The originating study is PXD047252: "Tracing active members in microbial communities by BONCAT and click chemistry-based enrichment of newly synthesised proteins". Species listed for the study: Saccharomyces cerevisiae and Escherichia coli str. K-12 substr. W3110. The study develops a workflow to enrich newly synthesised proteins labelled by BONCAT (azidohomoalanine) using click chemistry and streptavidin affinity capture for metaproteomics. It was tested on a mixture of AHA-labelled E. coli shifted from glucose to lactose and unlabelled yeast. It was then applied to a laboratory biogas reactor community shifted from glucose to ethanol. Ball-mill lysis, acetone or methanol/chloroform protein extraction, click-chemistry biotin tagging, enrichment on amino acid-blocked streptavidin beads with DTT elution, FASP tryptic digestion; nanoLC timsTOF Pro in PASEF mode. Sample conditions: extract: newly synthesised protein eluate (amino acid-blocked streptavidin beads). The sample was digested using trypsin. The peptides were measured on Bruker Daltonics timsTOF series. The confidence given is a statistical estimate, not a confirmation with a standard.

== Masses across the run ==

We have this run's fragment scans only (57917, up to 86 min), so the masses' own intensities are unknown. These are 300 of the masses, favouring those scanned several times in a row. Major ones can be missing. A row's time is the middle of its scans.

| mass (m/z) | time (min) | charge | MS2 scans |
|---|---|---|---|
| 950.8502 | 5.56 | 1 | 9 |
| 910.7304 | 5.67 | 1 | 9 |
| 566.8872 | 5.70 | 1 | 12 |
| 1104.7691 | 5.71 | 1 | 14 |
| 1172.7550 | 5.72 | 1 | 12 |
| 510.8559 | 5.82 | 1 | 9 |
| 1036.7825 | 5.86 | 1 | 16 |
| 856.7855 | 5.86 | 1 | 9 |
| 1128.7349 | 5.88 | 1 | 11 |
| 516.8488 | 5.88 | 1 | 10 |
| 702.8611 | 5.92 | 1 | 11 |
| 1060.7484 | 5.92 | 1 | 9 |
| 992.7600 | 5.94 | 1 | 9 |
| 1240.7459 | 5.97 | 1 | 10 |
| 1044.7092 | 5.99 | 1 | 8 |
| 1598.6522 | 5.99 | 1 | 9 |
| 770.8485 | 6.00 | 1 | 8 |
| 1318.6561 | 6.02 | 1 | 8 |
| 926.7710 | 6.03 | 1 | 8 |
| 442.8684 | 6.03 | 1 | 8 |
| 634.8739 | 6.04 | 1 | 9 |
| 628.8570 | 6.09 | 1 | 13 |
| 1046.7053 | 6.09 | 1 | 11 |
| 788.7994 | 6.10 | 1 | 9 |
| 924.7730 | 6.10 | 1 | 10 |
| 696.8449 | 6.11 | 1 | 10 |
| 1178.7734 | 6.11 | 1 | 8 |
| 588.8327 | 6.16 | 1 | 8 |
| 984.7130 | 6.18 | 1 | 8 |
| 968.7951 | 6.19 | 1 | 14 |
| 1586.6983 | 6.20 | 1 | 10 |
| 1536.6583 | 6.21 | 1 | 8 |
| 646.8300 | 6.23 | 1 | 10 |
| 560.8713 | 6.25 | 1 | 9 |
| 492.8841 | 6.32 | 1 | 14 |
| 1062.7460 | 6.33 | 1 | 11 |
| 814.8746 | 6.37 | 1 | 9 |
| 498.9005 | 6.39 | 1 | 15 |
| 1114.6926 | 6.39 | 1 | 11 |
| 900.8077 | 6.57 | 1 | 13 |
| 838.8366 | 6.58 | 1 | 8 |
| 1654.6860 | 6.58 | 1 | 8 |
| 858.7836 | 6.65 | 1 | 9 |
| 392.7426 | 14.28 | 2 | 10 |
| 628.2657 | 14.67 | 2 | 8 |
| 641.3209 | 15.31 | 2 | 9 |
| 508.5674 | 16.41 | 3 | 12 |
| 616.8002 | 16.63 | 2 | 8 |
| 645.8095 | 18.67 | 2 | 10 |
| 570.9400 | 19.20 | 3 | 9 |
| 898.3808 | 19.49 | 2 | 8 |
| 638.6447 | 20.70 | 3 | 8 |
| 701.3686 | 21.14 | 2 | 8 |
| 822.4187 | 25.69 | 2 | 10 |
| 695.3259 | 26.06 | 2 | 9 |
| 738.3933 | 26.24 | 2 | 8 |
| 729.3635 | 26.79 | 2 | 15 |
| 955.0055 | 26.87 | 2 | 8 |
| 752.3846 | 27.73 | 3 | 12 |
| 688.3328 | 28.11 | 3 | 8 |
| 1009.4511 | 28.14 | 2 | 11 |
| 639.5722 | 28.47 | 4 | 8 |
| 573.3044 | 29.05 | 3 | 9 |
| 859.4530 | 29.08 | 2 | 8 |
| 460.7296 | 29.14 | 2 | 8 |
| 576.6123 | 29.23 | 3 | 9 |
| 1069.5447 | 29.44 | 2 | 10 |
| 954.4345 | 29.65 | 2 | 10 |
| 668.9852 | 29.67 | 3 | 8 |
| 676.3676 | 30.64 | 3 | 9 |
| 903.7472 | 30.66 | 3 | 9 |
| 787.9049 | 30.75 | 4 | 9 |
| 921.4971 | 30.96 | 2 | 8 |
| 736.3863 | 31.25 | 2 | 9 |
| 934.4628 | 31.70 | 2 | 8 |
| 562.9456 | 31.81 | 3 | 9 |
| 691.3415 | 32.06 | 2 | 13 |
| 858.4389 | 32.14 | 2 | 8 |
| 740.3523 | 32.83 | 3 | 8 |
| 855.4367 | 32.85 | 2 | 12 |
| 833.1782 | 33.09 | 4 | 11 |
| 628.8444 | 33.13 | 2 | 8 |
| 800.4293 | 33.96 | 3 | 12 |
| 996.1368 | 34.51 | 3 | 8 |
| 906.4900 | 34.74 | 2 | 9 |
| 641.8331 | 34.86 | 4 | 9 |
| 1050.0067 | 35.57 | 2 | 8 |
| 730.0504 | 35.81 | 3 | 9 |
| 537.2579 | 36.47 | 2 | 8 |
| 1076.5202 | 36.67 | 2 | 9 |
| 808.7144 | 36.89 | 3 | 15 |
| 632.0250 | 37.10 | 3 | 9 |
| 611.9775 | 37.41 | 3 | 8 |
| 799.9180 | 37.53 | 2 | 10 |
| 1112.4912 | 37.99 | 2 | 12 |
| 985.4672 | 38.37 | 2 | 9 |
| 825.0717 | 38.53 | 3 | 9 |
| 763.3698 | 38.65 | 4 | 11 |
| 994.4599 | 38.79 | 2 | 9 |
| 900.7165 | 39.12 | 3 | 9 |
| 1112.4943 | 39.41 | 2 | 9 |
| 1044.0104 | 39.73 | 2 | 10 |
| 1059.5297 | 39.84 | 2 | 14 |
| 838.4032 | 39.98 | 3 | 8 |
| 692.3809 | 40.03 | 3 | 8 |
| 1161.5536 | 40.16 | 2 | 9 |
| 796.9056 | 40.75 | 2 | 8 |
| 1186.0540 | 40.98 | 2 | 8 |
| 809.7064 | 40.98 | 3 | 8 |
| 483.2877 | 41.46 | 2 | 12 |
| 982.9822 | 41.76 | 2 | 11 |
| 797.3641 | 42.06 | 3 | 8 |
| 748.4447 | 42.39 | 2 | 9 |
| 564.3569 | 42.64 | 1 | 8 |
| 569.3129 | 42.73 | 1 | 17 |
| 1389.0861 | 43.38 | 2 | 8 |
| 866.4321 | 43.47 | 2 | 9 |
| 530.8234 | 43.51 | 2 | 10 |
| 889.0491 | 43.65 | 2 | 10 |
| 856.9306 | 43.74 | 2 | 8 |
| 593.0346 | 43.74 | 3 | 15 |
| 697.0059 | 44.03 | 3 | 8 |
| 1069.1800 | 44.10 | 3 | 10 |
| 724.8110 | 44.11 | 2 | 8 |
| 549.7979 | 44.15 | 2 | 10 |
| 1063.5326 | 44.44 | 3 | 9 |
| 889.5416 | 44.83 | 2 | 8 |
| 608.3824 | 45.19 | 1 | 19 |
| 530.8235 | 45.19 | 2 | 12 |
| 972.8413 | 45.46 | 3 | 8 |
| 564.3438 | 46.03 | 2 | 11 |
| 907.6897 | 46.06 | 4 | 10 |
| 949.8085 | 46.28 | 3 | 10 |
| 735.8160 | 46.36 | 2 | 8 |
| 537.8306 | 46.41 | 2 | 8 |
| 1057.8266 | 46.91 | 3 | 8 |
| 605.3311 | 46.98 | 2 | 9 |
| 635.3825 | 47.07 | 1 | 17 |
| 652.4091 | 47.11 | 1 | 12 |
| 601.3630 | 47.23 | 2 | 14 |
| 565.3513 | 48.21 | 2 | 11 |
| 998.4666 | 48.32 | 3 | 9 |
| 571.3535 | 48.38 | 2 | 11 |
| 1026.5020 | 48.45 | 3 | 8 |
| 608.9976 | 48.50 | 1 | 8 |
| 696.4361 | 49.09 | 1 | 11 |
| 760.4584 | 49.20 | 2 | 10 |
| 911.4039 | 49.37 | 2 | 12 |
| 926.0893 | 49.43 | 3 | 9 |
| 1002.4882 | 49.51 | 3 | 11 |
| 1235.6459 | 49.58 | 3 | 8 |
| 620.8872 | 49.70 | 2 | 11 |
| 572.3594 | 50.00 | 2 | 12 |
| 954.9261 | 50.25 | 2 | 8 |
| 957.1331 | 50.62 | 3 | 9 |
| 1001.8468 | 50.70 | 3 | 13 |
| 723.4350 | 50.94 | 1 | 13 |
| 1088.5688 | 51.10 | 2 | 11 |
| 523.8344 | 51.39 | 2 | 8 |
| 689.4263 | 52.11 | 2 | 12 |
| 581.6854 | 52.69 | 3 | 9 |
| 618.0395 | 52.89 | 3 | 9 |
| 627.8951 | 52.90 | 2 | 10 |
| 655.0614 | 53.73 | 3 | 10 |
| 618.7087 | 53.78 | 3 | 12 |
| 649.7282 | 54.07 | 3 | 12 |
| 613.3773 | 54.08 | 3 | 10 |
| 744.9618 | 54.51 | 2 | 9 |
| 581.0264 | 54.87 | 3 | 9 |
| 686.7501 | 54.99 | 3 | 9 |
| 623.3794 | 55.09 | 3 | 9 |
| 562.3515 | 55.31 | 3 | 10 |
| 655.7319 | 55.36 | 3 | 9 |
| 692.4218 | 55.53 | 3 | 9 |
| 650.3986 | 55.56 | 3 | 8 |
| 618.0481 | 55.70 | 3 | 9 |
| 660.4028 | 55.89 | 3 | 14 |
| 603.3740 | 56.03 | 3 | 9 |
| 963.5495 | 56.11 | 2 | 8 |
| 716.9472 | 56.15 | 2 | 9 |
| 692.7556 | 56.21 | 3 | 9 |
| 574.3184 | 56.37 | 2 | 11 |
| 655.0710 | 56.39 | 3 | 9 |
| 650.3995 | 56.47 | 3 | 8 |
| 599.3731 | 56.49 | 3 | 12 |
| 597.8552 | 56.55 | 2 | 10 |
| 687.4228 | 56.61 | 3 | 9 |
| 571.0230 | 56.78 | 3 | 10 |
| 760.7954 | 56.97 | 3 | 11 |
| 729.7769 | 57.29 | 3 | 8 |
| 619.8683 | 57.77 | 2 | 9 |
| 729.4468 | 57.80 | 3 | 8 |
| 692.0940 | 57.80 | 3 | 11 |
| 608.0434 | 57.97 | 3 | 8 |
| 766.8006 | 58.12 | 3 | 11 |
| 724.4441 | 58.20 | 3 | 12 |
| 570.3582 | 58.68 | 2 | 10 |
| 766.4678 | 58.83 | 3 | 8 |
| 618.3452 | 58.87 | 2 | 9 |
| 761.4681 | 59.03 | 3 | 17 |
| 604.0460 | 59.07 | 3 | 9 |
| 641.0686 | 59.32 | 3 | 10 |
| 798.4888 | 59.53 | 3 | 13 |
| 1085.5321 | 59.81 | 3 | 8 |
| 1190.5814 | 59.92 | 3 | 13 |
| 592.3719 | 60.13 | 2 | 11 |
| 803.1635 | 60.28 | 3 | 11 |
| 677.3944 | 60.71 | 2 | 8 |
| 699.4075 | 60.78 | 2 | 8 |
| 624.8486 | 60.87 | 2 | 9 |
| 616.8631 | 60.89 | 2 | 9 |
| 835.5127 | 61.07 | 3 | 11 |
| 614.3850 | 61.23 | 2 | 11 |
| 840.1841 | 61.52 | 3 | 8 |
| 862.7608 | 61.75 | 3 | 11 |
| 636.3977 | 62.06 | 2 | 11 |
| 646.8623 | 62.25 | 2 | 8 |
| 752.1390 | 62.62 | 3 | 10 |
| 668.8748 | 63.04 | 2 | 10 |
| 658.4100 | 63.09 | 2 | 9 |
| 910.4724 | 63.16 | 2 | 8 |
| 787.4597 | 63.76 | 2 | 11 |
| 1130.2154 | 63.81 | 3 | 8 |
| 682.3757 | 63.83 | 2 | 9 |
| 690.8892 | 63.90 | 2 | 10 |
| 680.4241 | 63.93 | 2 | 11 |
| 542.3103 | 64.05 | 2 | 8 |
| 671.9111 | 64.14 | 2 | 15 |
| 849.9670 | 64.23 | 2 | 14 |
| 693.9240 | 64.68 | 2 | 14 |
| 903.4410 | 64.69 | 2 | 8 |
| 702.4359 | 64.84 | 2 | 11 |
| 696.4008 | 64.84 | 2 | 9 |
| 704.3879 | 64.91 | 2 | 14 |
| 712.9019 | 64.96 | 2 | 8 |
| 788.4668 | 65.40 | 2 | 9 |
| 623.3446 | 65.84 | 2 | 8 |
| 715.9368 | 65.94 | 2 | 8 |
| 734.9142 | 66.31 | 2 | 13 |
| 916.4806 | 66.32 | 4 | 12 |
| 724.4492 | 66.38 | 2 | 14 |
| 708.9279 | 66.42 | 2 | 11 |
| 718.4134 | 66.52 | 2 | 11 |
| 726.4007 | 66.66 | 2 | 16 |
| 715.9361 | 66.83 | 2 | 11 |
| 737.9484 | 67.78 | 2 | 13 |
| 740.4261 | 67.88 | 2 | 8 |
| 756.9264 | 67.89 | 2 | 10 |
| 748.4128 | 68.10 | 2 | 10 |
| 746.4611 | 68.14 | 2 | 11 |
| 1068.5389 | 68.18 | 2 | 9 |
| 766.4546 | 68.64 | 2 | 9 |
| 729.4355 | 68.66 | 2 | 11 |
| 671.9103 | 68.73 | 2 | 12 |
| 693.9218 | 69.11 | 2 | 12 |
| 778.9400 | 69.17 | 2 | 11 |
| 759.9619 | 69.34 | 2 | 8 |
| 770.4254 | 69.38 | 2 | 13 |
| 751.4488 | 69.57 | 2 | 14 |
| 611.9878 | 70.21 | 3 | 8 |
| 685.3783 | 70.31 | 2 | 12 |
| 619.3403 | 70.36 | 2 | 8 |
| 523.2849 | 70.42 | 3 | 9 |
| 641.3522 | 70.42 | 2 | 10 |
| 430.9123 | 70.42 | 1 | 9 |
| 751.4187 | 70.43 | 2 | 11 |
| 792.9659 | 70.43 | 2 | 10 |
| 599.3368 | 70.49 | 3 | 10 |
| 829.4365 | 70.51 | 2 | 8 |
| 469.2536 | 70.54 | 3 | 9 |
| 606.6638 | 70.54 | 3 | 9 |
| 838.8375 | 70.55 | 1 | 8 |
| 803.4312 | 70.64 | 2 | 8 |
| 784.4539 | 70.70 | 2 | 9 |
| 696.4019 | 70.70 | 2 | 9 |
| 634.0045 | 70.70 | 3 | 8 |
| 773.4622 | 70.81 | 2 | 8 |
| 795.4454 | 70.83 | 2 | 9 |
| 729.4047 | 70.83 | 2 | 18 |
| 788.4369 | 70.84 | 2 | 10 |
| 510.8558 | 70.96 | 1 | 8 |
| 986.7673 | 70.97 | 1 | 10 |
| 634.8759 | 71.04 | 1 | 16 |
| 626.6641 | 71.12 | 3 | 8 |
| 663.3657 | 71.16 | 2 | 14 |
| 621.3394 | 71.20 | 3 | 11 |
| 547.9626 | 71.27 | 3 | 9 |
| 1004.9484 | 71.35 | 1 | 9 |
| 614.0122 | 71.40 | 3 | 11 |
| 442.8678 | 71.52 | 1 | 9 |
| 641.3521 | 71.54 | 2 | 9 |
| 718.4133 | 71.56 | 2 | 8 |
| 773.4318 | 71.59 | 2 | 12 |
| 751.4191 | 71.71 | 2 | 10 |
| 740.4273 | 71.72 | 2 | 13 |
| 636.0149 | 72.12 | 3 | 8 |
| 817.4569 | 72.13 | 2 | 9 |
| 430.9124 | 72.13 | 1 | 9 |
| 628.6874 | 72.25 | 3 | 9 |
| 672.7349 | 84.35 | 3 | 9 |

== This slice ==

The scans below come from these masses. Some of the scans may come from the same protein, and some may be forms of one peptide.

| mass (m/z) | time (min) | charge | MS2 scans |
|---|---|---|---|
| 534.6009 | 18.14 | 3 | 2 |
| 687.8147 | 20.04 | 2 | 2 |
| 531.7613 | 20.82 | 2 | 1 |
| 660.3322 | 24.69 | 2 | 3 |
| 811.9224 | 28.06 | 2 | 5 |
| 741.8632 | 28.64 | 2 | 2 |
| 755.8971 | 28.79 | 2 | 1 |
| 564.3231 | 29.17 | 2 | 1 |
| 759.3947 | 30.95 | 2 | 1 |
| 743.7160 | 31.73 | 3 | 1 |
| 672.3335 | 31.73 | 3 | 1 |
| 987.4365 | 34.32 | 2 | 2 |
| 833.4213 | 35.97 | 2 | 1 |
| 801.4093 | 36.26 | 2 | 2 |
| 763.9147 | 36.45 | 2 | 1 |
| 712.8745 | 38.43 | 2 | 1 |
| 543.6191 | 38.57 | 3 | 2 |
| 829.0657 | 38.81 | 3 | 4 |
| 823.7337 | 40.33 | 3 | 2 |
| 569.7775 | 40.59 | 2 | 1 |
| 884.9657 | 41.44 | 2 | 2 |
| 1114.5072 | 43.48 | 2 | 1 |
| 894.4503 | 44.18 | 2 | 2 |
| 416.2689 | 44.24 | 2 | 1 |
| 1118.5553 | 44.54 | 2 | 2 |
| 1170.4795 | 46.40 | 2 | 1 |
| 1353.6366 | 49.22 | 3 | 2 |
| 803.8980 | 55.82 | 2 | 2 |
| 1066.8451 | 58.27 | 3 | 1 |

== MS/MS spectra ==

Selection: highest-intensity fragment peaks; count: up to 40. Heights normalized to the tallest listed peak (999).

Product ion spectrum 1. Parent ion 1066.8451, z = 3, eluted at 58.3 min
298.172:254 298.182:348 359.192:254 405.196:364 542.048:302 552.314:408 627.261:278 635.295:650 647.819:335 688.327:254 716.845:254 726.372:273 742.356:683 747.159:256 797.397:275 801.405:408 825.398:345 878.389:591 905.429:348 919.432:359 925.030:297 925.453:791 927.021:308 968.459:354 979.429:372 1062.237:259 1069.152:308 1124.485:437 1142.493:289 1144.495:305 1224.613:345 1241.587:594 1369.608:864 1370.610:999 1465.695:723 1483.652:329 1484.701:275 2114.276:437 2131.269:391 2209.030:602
Proposed sequence: YATDALGDATYVELPEVGTEIAQGESLGSIE - 0.90
Protein: Glycine cleavage system H protein, mitochondrial (GCV3, P39726, Saccharomyces cerevisiae)
Labelled peaks:
y4 405.20
b6 635.30
b9 878.39
y9 919.43
b10 979.43
b11-H2O 1124.49
b11 1142.49
b12 1241.59
b13 1370.61
b14-H2O 1465.70
b21 2209.03

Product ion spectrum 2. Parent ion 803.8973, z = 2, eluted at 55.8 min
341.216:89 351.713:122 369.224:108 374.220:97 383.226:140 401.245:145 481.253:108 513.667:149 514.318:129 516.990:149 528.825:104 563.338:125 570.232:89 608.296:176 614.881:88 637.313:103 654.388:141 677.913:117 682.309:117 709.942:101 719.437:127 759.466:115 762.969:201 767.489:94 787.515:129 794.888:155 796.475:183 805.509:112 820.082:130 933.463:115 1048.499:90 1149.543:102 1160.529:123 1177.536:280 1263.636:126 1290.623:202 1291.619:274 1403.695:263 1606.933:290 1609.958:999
Proposed sequence: (-17.03)-QISEELHLDEILNA - 0.90
Protein: Flavodoxin 1 (fldA, P61951)
Labelled peaks:
int(ILN) 341.22
b5 570.23
b11-NH3 2+ 637.31
parent-H2O 2+ 794.89
b8 933.46
b9 1048.50
a10 1149.54
b10-NH3 1160.53
b10 1177.54
b11 1290.62
b11 M+1 1291.62
b12 1403.70

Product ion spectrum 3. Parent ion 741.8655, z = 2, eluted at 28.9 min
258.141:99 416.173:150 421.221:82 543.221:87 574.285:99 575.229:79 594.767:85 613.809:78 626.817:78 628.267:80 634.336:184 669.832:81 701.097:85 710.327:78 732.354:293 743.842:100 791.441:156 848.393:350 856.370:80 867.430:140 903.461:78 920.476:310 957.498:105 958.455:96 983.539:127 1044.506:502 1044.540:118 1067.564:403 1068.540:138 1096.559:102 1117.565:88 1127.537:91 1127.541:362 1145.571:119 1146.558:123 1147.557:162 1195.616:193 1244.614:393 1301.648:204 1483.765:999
Proposed sequence: TGEQFERPVTVGY - 0.99
Protein: DNA-directed RNA polymerase subunit beta (rpoB, P0A8V4)
Labelled peaks:
b4 416.17
b11-H2O 2+ 613.81
y7 791.44
b7 848.39
y8-NH3 903.46
y8 920.48
b9 1044.51
y9 1067.56
a10 1117.57
b10-H2O 1127.54
b10 1145.57
y10 1195.62
b11 1244.61
b12 1301.65

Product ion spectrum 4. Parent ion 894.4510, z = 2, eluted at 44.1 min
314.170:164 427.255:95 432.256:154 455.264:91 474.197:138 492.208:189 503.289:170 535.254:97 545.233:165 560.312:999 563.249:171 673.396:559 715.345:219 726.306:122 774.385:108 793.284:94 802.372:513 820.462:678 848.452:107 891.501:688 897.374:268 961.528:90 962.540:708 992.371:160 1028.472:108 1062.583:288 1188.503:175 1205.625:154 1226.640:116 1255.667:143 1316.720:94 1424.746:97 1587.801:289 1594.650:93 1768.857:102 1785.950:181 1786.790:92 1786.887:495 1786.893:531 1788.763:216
Proposed sequence: EAYGAAYTLQEMLTVK - 0.90
Protein: DNA-directed RNA polymerase subunit beta (rpoB, P0A8V4)
Labelled peaks:
b5-H2O 474.20
b5 492.21
b6-H2O 545.23
b6 563.25
b7 726.31
y7 848.45
y8 961.53
y9 1062.58
y13 1424.75
y14 1587.80

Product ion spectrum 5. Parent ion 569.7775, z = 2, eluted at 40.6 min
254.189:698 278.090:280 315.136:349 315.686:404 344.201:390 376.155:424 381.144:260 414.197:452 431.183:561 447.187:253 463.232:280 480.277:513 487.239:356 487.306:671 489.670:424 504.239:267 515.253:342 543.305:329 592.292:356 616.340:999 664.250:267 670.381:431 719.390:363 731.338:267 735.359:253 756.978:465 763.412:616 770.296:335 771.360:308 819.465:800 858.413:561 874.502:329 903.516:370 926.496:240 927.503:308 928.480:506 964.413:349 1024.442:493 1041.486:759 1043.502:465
Proposed sequence: PDYFEQLAR - 0.98
Protein: 3-phosphoshikimate 1-carboxyvinyltransferase (aroA, P0A6D4)
Labelled peaks:
b3 376.16
y4 487.31
y5 616.34
y6 763.41
y8 1041.49

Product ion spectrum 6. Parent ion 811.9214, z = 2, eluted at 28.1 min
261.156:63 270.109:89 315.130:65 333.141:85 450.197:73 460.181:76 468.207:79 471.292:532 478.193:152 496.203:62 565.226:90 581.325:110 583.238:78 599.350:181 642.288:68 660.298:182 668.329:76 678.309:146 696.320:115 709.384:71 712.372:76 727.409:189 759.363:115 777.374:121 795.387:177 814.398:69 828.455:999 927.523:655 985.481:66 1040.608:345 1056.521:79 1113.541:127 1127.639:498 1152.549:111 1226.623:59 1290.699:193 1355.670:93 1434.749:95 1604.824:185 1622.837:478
Proposed sequence: STGSYSLVTQQPLGGK - 0.99
Protein: DNA-directed RNA polymerase subunit beta (rpoB, P0A8V4)
Labelled peaks:
y3 261.16
b4-H2O 315.13
b4 333.14
a5 468.21
y5 471.29
b5-H2O 478.19
b5 496.20
b6-H2O 565.23
b6 583.24
y6 599.35
b7-H2O 678.31
b7 696.32
y7 727.41
b8-H2O 777.37
b8 795.39
y8 828.46
y9 927.52
y10 1040.61
y11 1127.64
b11 1152.55
y12 1290.70
y14 1434.75
parent 1622.84

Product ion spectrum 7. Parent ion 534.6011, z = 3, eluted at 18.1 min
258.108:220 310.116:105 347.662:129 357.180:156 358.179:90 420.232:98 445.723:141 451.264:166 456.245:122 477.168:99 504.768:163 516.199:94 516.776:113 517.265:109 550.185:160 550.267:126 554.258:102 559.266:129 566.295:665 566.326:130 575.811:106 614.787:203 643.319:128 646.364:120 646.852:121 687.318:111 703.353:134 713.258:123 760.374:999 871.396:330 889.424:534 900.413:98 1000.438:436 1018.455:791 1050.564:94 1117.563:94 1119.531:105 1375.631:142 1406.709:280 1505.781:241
Proposed sequence: KVGAEVEEGHDYIR - 0.99
Protein: 3-phosphoshikimate 1-carboxyvinyltransferase (aroA, P0A6D4)
Labelled peaks:
int(GAE) 258.11
int(GHD) 310.12
y3 451.26
y9-H2O 2+ 550.27
y9 2+ 559.27
y4 566.30
b6-H2O 566.33
y10-H2O 2+ 614.79
y5 703.35
y6 760.37
y7-H2O 871.40
y7 889.42
y8-H2O 1000.44
y8 1018.46

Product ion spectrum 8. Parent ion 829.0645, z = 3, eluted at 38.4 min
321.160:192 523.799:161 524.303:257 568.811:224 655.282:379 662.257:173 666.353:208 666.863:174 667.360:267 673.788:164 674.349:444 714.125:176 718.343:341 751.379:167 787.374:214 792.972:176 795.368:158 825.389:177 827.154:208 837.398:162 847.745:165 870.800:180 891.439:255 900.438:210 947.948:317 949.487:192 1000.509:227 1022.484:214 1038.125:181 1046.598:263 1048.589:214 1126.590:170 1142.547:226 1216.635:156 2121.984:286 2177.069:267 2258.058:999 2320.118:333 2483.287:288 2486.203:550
Proposed sequence: NIVDGNHQM(+15.99)EPGMPESFNVLLK - 0.30; or NIVDGNHQMEPGM(+15.99)PESFNVLLK - 0.30
The peaks do not settle the modification site.
Protein: DNA-directed RNA polymerase subunit beta (rpoB, P0A8V4), if the peptide is right
Labelled peaks, assuming the first:
y9 2+ 523.80
y12 2+ 666.35
y18 2+ 1022.48
y9 1046.60
y11-H2O 1216.64
y20 2258.06

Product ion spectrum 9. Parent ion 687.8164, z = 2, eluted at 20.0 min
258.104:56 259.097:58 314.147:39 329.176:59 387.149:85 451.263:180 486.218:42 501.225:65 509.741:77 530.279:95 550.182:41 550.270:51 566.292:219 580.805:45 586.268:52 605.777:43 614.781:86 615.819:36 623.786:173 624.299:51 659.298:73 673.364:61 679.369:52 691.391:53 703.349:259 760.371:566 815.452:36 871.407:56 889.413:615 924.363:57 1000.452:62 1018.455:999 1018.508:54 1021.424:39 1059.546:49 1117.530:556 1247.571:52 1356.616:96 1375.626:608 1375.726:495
Against scan 7, this peptide measures about 227.16 Da lighter. Recurring here: scan 7's y3, y4, y5, y6, y7 and y8.
Proposed sequence: GAEVEEGHDYIR - 0.99
Protein: 3-phosphoshikimate 1-carboxyvinyltransferase (aroA, P0A6D4)
Labelled peaks:
b3 258.10
y3 451.26
b5 486.22
y4 566.29
y10-H2O 2+ 614.78
y10 2+ 623.79
y11 2+ 659.30
y5 703.35
y6 760.37
y7-H2O 871.41
y7 889.41
b9 924.36
y8-H2O 1000.45
y8 1018.46
y9 1117.53

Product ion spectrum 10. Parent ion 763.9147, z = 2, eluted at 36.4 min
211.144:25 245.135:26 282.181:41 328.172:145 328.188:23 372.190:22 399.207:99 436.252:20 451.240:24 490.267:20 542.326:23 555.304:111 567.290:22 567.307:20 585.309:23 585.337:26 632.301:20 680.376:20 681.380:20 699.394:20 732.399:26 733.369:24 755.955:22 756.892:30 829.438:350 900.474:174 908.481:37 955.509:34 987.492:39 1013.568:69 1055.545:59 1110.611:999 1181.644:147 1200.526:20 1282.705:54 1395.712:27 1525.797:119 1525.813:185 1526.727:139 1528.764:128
Proposed sequence: LMTAPLAPEDTVIR - 0.99
Protein: 3-phosphoshikimate 1-carboxyvinyltransferase (aroA, P0A6D4)
Labelled peaks:
int(PL) 211.14
b2 245.14
int(APL) 282.18
b3-H2O 328.17
b4-H2O 399.21
y5-H2O 585.34
b7-H2O 680.38
y6 732.40
y7 829.44
y8 900.47
y9 1013.57
y10 1110.61
y11 1181.64
y12 1282.71
y13-H2O 1395.71

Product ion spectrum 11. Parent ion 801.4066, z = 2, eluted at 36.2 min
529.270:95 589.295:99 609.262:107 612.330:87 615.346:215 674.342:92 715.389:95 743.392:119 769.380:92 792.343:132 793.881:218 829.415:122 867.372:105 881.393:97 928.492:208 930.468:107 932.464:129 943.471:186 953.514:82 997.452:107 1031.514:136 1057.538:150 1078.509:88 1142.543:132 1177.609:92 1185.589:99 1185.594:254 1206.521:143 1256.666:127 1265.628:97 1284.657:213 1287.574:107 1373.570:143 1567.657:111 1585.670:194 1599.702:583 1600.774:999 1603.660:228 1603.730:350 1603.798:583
Proposed sequence: MKLGEGVNVEQVEGL - 0.85
Protein: Glycine cleavage system H protein, mitochondrial (GCV3, P39726, Saccharomyces cerevisiae)
Labelled peaks:
b10 2+ 529.27
y6 674.34
b7 715.39
b8 829.42
b9 928.49
b10 1057.54
b11 1185.59
a12 1256.67
b12 1284.66

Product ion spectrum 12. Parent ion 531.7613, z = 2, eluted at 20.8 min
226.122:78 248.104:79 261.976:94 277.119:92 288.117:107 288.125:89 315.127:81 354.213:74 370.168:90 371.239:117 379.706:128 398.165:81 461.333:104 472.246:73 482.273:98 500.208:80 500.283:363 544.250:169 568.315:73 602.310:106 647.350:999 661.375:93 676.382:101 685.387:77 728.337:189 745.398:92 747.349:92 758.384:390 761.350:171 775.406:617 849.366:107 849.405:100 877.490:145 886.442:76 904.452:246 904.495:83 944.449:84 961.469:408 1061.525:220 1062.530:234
Compared with scan 3, the neutral mass is about 420.21 Da lighter. Shifted by that mass: that scan's y7 to 371.24 (y3 here), y9 to 647.35 (y5 here), y10 to 775.41 (y6 here).
Proposed sequence: TGEQFERPV - 0.99
Protein: DNA-directed RNA polymerase subunit beta (rpoB, P0A8V4)
Labelled peaks:
int(FE) 277.12
b3 288.12
int(GEQ) 315.13
y3-NH3 354.21
y3 371.24
b4-H2O 398.17
y4-H2O 482.27
y4 500.28
y5 647.35
y6-NH3 758.38
y6 775.41
y7-H2O 886.44
y7 904.45
y8-NH3 944.45
y8 961.47

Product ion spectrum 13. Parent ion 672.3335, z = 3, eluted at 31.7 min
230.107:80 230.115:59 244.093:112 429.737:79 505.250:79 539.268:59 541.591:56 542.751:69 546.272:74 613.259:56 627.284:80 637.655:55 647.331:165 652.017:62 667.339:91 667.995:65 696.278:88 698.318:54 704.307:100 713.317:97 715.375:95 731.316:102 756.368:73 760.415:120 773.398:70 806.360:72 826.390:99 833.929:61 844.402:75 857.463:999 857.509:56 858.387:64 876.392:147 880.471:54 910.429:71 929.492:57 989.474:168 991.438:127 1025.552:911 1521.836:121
Proposed sequence: PPEKLNFAEIATYNDHR - 0.60
Protein: 3-phosphoshikimate 1-carboxyvinyltransferase (aroA, P0A6D4), if the peptide is right
Labelled peaks:
b9-NH3 2+ 505.25
y5 704.31
y7-H2O 858.39
y7 876.39
b8-NH3 880.47
y8 989.47

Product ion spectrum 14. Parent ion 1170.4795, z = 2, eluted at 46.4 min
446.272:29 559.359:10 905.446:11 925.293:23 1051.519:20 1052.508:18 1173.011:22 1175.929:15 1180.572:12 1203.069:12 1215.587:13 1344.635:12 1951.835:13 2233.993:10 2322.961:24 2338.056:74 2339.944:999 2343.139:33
Proposed sequence: GC(+57.02)GDQEDYAEYFC(+57.02)DALGTIR - 0.90
Protein: Flavodoxin 1 (fldA, P61951)
Labelled peaks:
y4 446.27
y5 559.36
y8 905.45
b8 925.29
y9 1052.51
y10 1215.59
y11 1344.64
parent 2339.94

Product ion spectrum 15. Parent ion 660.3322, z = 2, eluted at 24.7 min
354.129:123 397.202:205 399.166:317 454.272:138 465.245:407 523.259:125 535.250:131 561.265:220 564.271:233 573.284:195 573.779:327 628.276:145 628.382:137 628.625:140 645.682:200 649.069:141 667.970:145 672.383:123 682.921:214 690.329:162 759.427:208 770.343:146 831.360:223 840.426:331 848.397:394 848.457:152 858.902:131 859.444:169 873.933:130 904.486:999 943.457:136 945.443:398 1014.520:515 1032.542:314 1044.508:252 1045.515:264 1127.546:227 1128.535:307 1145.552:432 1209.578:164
Against scan 3, this peptide measures about 163.07 Da lighter. Recurring here: scan 3's b7, b9 and b10. Shifted by that mass: that scan's y7 to 628.38 (y6 here), y9 to 904.49 (y8 here), y10 to 1032.54 (y9 here).
Proposed sequence: TGEQFERPVTVG - 0.99
Protein: DNA-directed RNA polymerase subunit beta (rpoB, P0A8V4)
Labelled peaks:
y5-H2O 454.27
b10-H2O 2+ 564.27
b10 2+ 573.28
y6 628.38
b7-NH3 831.36
b7 848.40
y8 904.49
b8 945.44
y9-H2O 1014.52
y9 1032.54
b9 1044.51
b9 M+1 1045.52
b10-H2O 1127.55
b10-NH3 1128.54
b10 1145.55

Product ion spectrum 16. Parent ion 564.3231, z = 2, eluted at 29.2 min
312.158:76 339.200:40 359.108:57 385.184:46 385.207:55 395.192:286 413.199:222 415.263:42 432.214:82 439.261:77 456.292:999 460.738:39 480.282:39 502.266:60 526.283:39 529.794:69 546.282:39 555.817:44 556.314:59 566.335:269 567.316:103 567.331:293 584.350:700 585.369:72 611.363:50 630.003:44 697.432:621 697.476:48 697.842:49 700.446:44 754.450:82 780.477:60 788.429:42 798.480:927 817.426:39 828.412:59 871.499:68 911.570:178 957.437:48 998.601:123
Proposed sequence: ESLTLQPIAR - 0.99
Protein: 3-phosphoshikimate 1-carboxyvinyltransferase (aroA, P0A6D4)
Labelled peaks:
b3-H2O 312.16
int(LQP) 339.20
b4-H2O 413.20
y4-NH3 439.26
y4 456.29
b5-H2O 526.28
parent-NH3 2+ 555.82
parent-NH3 2+ M+1 556.31
y5-NH3 567.33
y5 584.35
y6 697.43
y7-H2O 780.48
y7 798.48
y8 911.57
y9 998.60

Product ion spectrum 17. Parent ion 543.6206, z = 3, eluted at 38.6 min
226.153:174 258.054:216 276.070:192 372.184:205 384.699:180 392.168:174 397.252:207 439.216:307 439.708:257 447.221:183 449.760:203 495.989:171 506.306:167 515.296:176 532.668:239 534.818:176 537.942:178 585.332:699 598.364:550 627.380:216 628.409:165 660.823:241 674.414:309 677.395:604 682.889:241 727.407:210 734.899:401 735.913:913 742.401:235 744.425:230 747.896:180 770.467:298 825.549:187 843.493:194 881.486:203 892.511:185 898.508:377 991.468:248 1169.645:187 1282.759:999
Proposed sequence: C(+57.02)DALGTIRDIIEPR - 0.99
Protein: Flavodoxin 1 (fldA, P61951)
Labelled peaks:
b2-H2O 258.05
b2 276.07
y7 2+ 449.76
y8 2+ 506.31
parent-NH3 3+ 537.94
y10 2+ 585.33
y5 627.38
y12 2+ 677.40
y13 2+ 734.90
y6 742.40
y7-NH3 881.49
y7 898.51
y10 1169.65
y11 1282.76

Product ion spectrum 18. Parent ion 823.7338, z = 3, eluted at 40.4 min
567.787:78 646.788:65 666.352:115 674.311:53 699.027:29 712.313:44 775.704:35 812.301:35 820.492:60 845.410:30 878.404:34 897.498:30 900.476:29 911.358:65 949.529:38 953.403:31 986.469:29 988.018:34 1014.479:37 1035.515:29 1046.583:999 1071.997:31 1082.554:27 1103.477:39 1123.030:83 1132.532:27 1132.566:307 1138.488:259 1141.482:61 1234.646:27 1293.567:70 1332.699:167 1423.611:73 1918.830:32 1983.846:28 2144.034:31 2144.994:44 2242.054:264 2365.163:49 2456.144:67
Proposed sequence: NIVDGNHQMEPGMPESFNVLLK - 0.90
Protein: DNA-directed RNA polymerase subunit beta (rpoB, P0A8V4)
Labelled peaks:
b12 2+ 646.79
y12 2+ 666.35
int(PESFNV) 674.31
b13 2+ 712.31
y7 820.49
b8 878.40
y8 949.53
y18 2+ 1014.48
y9 1046.58
y19 2+ 1072.00
b10 1138.49
y11 1234.65
b13 1423.61
y20 2242.05

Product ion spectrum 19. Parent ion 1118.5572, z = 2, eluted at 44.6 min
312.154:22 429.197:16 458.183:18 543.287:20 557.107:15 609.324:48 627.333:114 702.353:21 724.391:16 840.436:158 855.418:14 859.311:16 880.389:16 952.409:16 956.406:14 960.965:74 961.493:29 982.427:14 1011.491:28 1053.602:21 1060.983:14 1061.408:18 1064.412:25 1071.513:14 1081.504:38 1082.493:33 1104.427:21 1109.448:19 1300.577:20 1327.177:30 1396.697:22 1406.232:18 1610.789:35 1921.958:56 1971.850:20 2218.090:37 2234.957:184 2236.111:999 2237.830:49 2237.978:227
Proposed sequence: TLTPDVPVLSEEDPPGWEVR - 0.90
Protein: 3'(2'),5'-bisphosphate nucleotidase CysQ (cysQ, P22255)
Labelled peaks:
b6-H2O 609.32
b6 627.33
b7 724.39
y7 840.44
y17 2+ 960.97
y18 2+ 1011.49
y11 1300.58
b13 1396.70
parent 2236.11

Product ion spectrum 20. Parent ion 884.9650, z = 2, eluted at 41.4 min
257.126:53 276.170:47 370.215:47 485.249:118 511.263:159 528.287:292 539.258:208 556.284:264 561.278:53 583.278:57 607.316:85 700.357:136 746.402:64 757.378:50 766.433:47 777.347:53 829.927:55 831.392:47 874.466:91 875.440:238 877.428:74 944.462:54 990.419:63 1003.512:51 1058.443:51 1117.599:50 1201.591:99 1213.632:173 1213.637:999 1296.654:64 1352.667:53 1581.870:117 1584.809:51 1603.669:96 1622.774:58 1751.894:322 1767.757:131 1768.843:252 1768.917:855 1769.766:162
Proposed sequence: LAANWPLEQDELLTR - 0.99
Protein: Chaperone protein YcdY (ycdY, P75915)
Labelled peaks:
int(AAN) 257.13
y2 276.17
b4 370.22
int(NWPL) 511.26
b5-NH3 539.26
b5 556.28
y10 2+ 607.32
y11 2+ 700.36
y6 746.40
y12 2+ 757.38
b7 766.43
y7 874.47
y8 1003.51
y10 1213.64
y13 1584.81
parent 1768.92

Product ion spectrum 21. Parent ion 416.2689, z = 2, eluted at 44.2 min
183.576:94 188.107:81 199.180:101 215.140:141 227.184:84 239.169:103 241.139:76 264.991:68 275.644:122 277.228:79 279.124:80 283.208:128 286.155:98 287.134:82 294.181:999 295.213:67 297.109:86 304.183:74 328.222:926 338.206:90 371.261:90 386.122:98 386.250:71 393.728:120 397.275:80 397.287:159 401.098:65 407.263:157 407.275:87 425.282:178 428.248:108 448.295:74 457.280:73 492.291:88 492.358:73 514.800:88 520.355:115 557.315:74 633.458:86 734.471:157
Proposed sequence: PTLLLFK - 0.95
Protein: Thioredoxin 1 (trxA, P0AA27) (or a close relative)
Labelled peaks:
y2 294.18
int(TLL) 328.22
y3 407.26
b4 425.28
y4 520.36
y6 734.47

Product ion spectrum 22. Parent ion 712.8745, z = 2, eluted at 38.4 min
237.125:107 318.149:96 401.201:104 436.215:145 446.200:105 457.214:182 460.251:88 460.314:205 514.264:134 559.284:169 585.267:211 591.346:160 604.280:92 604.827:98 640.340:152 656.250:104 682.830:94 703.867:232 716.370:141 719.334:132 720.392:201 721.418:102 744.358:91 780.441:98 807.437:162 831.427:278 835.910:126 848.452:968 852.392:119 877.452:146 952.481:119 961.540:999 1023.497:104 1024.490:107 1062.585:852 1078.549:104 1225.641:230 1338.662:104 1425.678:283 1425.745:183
Compared with scan 4, this peptide measures about 363.15 Da lighter. Recurring here: that scan's y7, y8 and y9.
Proposed sequence: GAAYTLQEMLTVK - 0.99
Protein: DNA-directed RNA polymerase subunit beta (rpoB, P0A8V4)
Labelled peaks:
b5-H2O 446.20
y4 460.31
b6-H2O 559.28
y5 591.35
y10-NH3 2+ 604.83
y11-NH3 2+ 640.34
parent-H2O 2+ 703.87
y6 720.39
y7-NH3 831.43
y7 848.45
y8 961.54
y9 1062.59
y10 1225.64

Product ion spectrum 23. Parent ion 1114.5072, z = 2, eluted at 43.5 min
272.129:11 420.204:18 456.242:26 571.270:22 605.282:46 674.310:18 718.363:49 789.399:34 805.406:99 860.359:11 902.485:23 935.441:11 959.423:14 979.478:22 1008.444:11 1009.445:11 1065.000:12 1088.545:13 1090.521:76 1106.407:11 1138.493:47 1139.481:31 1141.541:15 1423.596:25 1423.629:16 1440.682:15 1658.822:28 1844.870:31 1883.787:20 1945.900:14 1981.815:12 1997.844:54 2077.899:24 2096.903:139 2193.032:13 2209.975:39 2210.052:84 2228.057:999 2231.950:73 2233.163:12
Relative to scan 18, this peptide measures about 241.18 Da lighter. Recurring here: scan 18's b10 and b13. Shifted by that mass: that scan's y9 to 805.41 (y7 here).
Proposed sequence: NIVDGNHQMEPGMPESFNVL - 0.90
Protein: DNA-directed RNA polymerase subunit beta (rpoB, P0A8V4)
Labelled peaks:
int(PESFNV) 674.31
y7 805.41
b16-NH3 2+ 860.36
b9 1009.45
y10 1090.52
b10 1138.49
b13 1423.60
b17 1883.79
b18 1997.84
b19 2096.90

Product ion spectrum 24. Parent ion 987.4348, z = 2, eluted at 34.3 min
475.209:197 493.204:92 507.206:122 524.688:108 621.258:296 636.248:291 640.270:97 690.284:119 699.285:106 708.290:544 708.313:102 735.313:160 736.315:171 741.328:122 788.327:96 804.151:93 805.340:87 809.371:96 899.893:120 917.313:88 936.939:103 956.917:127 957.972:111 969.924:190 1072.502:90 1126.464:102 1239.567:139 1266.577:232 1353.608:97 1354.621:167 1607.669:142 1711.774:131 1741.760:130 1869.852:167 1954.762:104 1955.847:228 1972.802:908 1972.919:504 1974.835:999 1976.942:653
Proposed sequence: GGQSYQSPGTYLVEGDASSA - 0.90
Protein: 3-phosphoshikimate 1-carboxyvinyltransferase (aroA, P0A6D4)
Labelled peaks:
b5 493.20
y6 507.21
b6 621.26
y7 636.25
b7-H2O 690.28
b7 708.29
y8 735.31
b8-NH3 788.33
b8 805.34
b11 1126.46
b12 1239.57
y13 1266.58
y14 1353.61

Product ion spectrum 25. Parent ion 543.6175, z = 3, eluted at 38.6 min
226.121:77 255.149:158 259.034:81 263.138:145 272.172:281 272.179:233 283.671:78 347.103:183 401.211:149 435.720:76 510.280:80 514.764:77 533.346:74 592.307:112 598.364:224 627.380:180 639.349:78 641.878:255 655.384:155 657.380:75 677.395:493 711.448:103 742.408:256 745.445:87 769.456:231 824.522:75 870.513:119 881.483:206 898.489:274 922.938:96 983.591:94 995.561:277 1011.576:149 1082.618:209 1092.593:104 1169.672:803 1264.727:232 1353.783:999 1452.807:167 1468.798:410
Same precursor as scan 17 and at about the same time. Recurring here: that scan's y5, y6 and y12 2+.
Proposed sequence: C(+57.02)DALGTIRDIIEPR - 0.99
Protein: Flavodoxin 1 (fldA, P61951)
Labelled peaks:
y2-NH3 255.15
y2 272.17
b3 347.10
y3 401.21
y5 627.38
y11 2+ 641.88
y12 2+ 677.40
y6 742.41
y7-NH3 881.48
y8 1011.58
y10 1169.67
y11-H2O 1264.73
y12 1353.78
y13 1468.80

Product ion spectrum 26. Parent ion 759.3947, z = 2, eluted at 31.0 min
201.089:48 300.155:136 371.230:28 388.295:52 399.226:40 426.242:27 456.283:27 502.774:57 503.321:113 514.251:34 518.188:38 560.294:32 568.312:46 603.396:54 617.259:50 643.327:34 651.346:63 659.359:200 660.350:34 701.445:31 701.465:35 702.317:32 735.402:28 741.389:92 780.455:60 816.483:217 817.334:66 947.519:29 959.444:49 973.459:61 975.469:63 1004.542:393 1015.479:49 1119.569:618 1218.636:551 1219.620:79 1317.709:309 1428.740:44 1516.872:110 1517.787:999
Proposed sequence: AEVVDSAEGTGGKAVK - 0.45; or AEVVSDAEGTGGKAVK - 0.15
The peaks leave doubt about the order of one residue pair.
Labelled peaks, assuming the first:
b2 201.09
b3 300.16
a4 371.23
b4 399.23
y11 2+ 502.77
b5 514.25
y12 2+ 560.29
y14 2+ 659.36
b10 959.44
y11 1004.54
y12 1119.57
y13 1218.64
y14 1317.71
y15-H2O 1428.74
parent 1517.79

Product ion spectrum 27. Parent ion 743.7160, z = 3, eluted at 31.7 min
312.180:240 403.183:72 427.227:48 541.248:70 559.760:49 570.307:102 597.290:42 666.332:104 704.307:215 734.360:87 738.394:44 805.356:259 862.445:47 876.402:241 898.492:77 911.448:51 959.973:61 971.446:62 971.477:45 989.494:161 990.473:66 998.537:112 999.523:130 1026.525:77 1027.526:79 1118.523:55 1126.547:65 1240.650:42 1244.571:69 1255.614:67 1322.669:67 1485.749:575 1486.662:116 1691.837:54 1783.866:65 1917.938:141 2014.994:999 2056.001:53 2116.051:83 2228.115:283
Proposed sequence: ITPPEKLNFAEIATYNDHR - 0.99
Protein: 3-phosphoshikimate 1-carboxyvinyltransferase (aroA, P0A6D4)
Labelled peaks:
y2 312.18
y6 2+ 403.18
y4 541.25
y9 2+ 559.76
y5 704.31
y6 805.36
y7 876.40
y8-H2O 971.48
y8 989.49
y9 1118.52
b11 1240.65
y14 1691.84
b17 1917.94
y17 2014.99
y18 2116.05

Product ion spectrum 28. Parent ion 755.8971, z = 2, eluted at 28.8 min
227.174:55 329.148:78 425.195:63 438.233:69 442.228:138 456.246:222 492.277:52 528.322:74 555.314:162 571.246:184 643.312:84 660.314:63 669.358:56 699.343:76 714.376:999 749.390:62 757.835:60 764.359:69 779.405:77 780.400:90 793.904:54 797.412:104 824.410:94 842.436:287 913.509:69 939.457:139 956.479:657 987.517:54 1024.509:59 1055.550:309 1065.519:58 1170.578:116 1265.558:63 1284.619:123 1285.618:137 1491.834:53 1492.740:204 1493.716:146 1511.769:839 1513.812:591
Proposed sequence: LLNDVNQPEEALR - 0.99
Protein: Flagellar transcriptional regulator FlhD (flhD, Q8XCE8)
Labelled peaks:
b2 227.17
int(NDV) 329.15
b4-H2O 438.23
int(LNDV) 442.23
b4 456.25
b5 555.31
b6 669.36
y6 714.38
b7-H2O 779.41
b7 797.41
y7 842.44
y8-NH3 939.46
y8 956.48
y9 1055.55
y10 1170.58
y11 1284.62
y11 M+1 1285.62

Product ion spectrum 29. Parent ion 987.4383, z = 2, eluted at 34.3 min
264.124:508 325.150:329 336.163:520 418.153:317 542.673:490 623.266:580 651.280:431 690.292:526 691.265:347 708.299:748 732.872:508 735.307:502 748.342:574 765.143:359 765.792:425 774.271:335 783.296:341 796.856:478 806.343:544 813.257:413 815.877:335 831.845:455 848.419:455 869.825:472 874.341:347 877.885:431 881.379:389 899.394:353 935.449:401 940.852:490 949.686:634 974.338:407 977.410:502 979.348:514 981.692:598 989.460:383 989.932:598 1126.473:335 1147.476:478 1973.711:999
The same precursor as scan 24 and at about the same time. The peaks in common include that scan's b7, b11 and y8.
Proposed sequence: GGQSYQSPGTYLVEGDASSA - 0.60
Protein: 3-phosphoshikimate 1-carboxyvinyltransferase (aroA, P0A6D4), if the peptide is right
Labelled peaks:
y3 264.12
b7-H2O 690.29
b7-NH3 691.27
b7 708.30
y8 735.31
b11 1126.47

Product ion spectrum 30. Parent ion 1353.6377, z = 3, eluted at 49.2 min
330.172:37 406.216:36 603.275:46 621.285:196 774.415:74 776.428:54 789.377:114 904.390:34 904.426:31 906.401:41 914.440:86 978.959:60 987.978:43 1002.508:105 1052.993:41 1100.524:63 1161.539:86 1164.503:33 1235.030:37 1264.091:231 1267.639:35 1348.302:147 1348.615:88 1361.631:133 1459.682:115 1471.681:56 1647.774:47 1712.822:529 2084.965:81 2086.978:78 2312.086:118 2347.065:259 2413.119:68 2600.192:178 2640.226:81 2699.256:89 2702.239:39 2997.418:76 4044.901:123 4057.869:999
Proposed sequence: SEIYQPADGTVEEINTNLEENPGVVNEDPMGDGWLVK - 0.90
Protein: Glycine cleavage system H protein, mitochondrial (GCV3, P39726, Saccharomyces cerevisiae)
Labelled peaks:
b3 330.17
b5-H2O 603.28
b5 621.29
y7 774.42
b7 789.38
b8 904.39
y9 1002.51
y10-NH3 1100.52
b11 1161.54
y23 2+ 1264.09
y13 1459.68
y16 1712.82
y19 2084.97
b19-NH3 2086.98
y21 2312.09
b21 2347.07
y22 2413.12
b24 2600.19
y24 2640.23
b25 2699.26
y27 2997.42

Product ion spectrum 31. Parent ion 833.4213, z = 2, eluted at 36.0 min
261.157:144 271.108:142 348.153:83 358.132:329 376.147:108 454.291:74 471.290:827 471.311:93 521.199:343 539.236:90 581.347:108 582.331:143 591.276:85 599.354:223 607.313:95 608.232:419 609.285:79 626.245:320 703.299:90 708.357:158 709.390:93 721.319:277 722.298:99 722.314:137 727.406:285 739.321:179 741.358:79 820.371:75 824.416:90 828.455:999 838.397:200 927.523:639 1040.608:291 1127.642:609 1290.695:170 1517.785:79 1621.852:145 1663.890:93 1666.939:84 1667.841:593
Against scan 6, the neutral mass is about 43.00 Da heavier. Recurring here: scan 6's y5, y6, y7, y8, y9, y10, y11 and y12. Shifted by that mass: that scan's b4 to 376.15, b6 to 626.25, b7 to 739.32, b8 to 838.40.
Proposed sequence: (+43.01)-STGSYSLVTQQPLGGK - 0.85
Protein: DNA-directed RNA polymerase subunit beta (rpoB, P0A8V4)
Labelled peaks:
y3 261.16
b3-H2O 271.11
a4 348.15
b4-H2O 358.13
b4 376.15
y5 471.29
b5-H2O 521.20
y6-NH3 582.33
y6 599.35
b6-H2O 608.23
b6 626.25
b7-H2O 721.32
y7 727.41
b7 739.32
b8-H2O 820.37
parent-H2O 2+ 824.42
y8 828.46
b8 838.40
y9 927.52
y10 1040.61
y11 1127.64
y12 1290.70
y15-H2O 1517.79

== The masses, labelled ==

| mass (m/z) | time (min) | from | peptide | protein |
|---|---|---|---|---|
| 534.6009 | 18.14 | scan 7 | KVGAEVEEGHDYIR | aroA |
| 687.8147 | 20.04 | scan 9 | GAEVEEGHDYIR | aroA |
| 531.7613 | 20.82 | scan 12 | TGEQFERPV | rpoB |
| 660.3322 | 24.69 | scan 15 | TGEQFERPVTVG | rpoB |
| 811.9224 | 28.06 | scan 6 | STGSYSLVTQQPLGGK | rpoB |
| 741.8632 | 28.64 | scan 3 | TGEQFERPVTVGY | rpoB |
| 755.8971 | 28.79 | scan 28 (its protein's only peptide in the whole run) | LLNDVNQPEEALR | flhD (rests on one peptide) |
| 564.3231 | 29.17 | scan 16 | ESLTLQPIAR | aroA |
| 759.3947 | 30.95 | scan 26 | AEVVDSAEGTGGKAVK (only a guess) | - |
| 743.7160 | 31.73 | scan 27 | ITPPEKLNFAEIATYNDHR | aroA |
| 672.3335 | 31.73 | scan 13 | PPEKLNFAEIATYNDHR (uncertain) | aroA, if the peptide is right |
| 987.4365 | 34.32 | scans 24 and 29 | GGQSYQSPGTYLVEGDASSA | aroA |
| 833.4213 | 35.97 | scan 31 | (+43.01)-STGSYSLVTQQPLGGK | rpoB |
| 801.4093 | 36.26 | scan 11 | MKLGEGVNVEQVEGL | GCV3 |
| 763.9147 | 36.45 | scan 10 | LMTAPLAPEDTVIR | aroA |
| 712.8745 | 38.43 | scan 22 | GAAYTLQEMLTVK | rpoB |
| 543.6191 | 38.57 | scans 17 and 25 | C(+57.02)DALGTIRDIIEPR | fldA |
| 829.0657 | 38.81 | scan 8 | NIVDGNHQM(+15.99)EPGMPESFNVLLK (only a guess) | rpoB, if the peptide is right |
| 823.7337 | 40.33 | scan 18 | NIVDGNHQMEPGMPESFNVLLK | rpoB |
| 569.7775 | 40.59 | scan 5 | PDYFEQLAR | aroA |
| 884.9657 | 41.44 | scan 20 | LAANWPLEQDELLTR | ycdY |
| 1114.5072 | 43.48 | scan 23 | NIVDGNHQMEPGMPESFNVL | rpoB |
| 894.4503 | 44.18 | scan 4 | EAYGAAYTLQEMLTVK | rpoB |
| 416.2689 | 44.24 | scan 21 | PTLLLFK | trxA (or a close relative) |
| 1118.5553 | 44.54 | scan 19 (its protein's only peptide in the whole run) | TLTPDVPVLSEEDPPGWEVR | cysQ (rests on one peptide) |
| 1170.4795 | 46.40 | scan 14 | GC(+57.02)GDQEDYAEYFC(+57.02)DALGTIR | fldA |
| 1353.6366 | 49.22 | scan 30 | SEIYQPADGTVEEINTNLEENPGVVNEDPMGDGWLVK | GCV3 |
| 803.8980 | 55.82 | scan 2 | (-17.03)-QISEELHLDEILNA | fldA |
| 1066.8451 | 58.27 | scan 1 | YATDALGDATYVELPEVGTEIAQGESLGSIE | GCV3 |

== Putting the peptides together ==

- Scans 1, 11 and 30: 3 peptides of Glycine cleavage system H protein, mitochondrial (GCV3, P39726, Saccharomyces cerevisiae). These scans cover residues 69-99 and 105-156 of its 170 residues.
- Scans 2, 14, 17 and 25: 3 peptides of Flavodoxin 1 (fldA, P61951). These scans cover residues 87-112 and 163-176 of its 176 residues.
- Scans 3, 4, 6, 12, 15, 18, 22, 23 and 31: 8 peptides of DNA-directed RNA polymerase subunit beta (rpoB, P0A8V4). These scans cover residues 1217-1229, 1247-1262, 1279-1294 and 1307-1328 of its 1342 residues. Scan 8 may belong here too.
- Scans 5, 7, 9, 10, 16, 24 and 27: 7 peptides of 3-phosphoshikimate 1-carboxyvinyltransferase (aroA, P0A6D4). These scans cover residues 2-11, 177-190, 227-246, 354-386 and 414-422 of its 427 residues. Scans 13 and 29 may belong here too.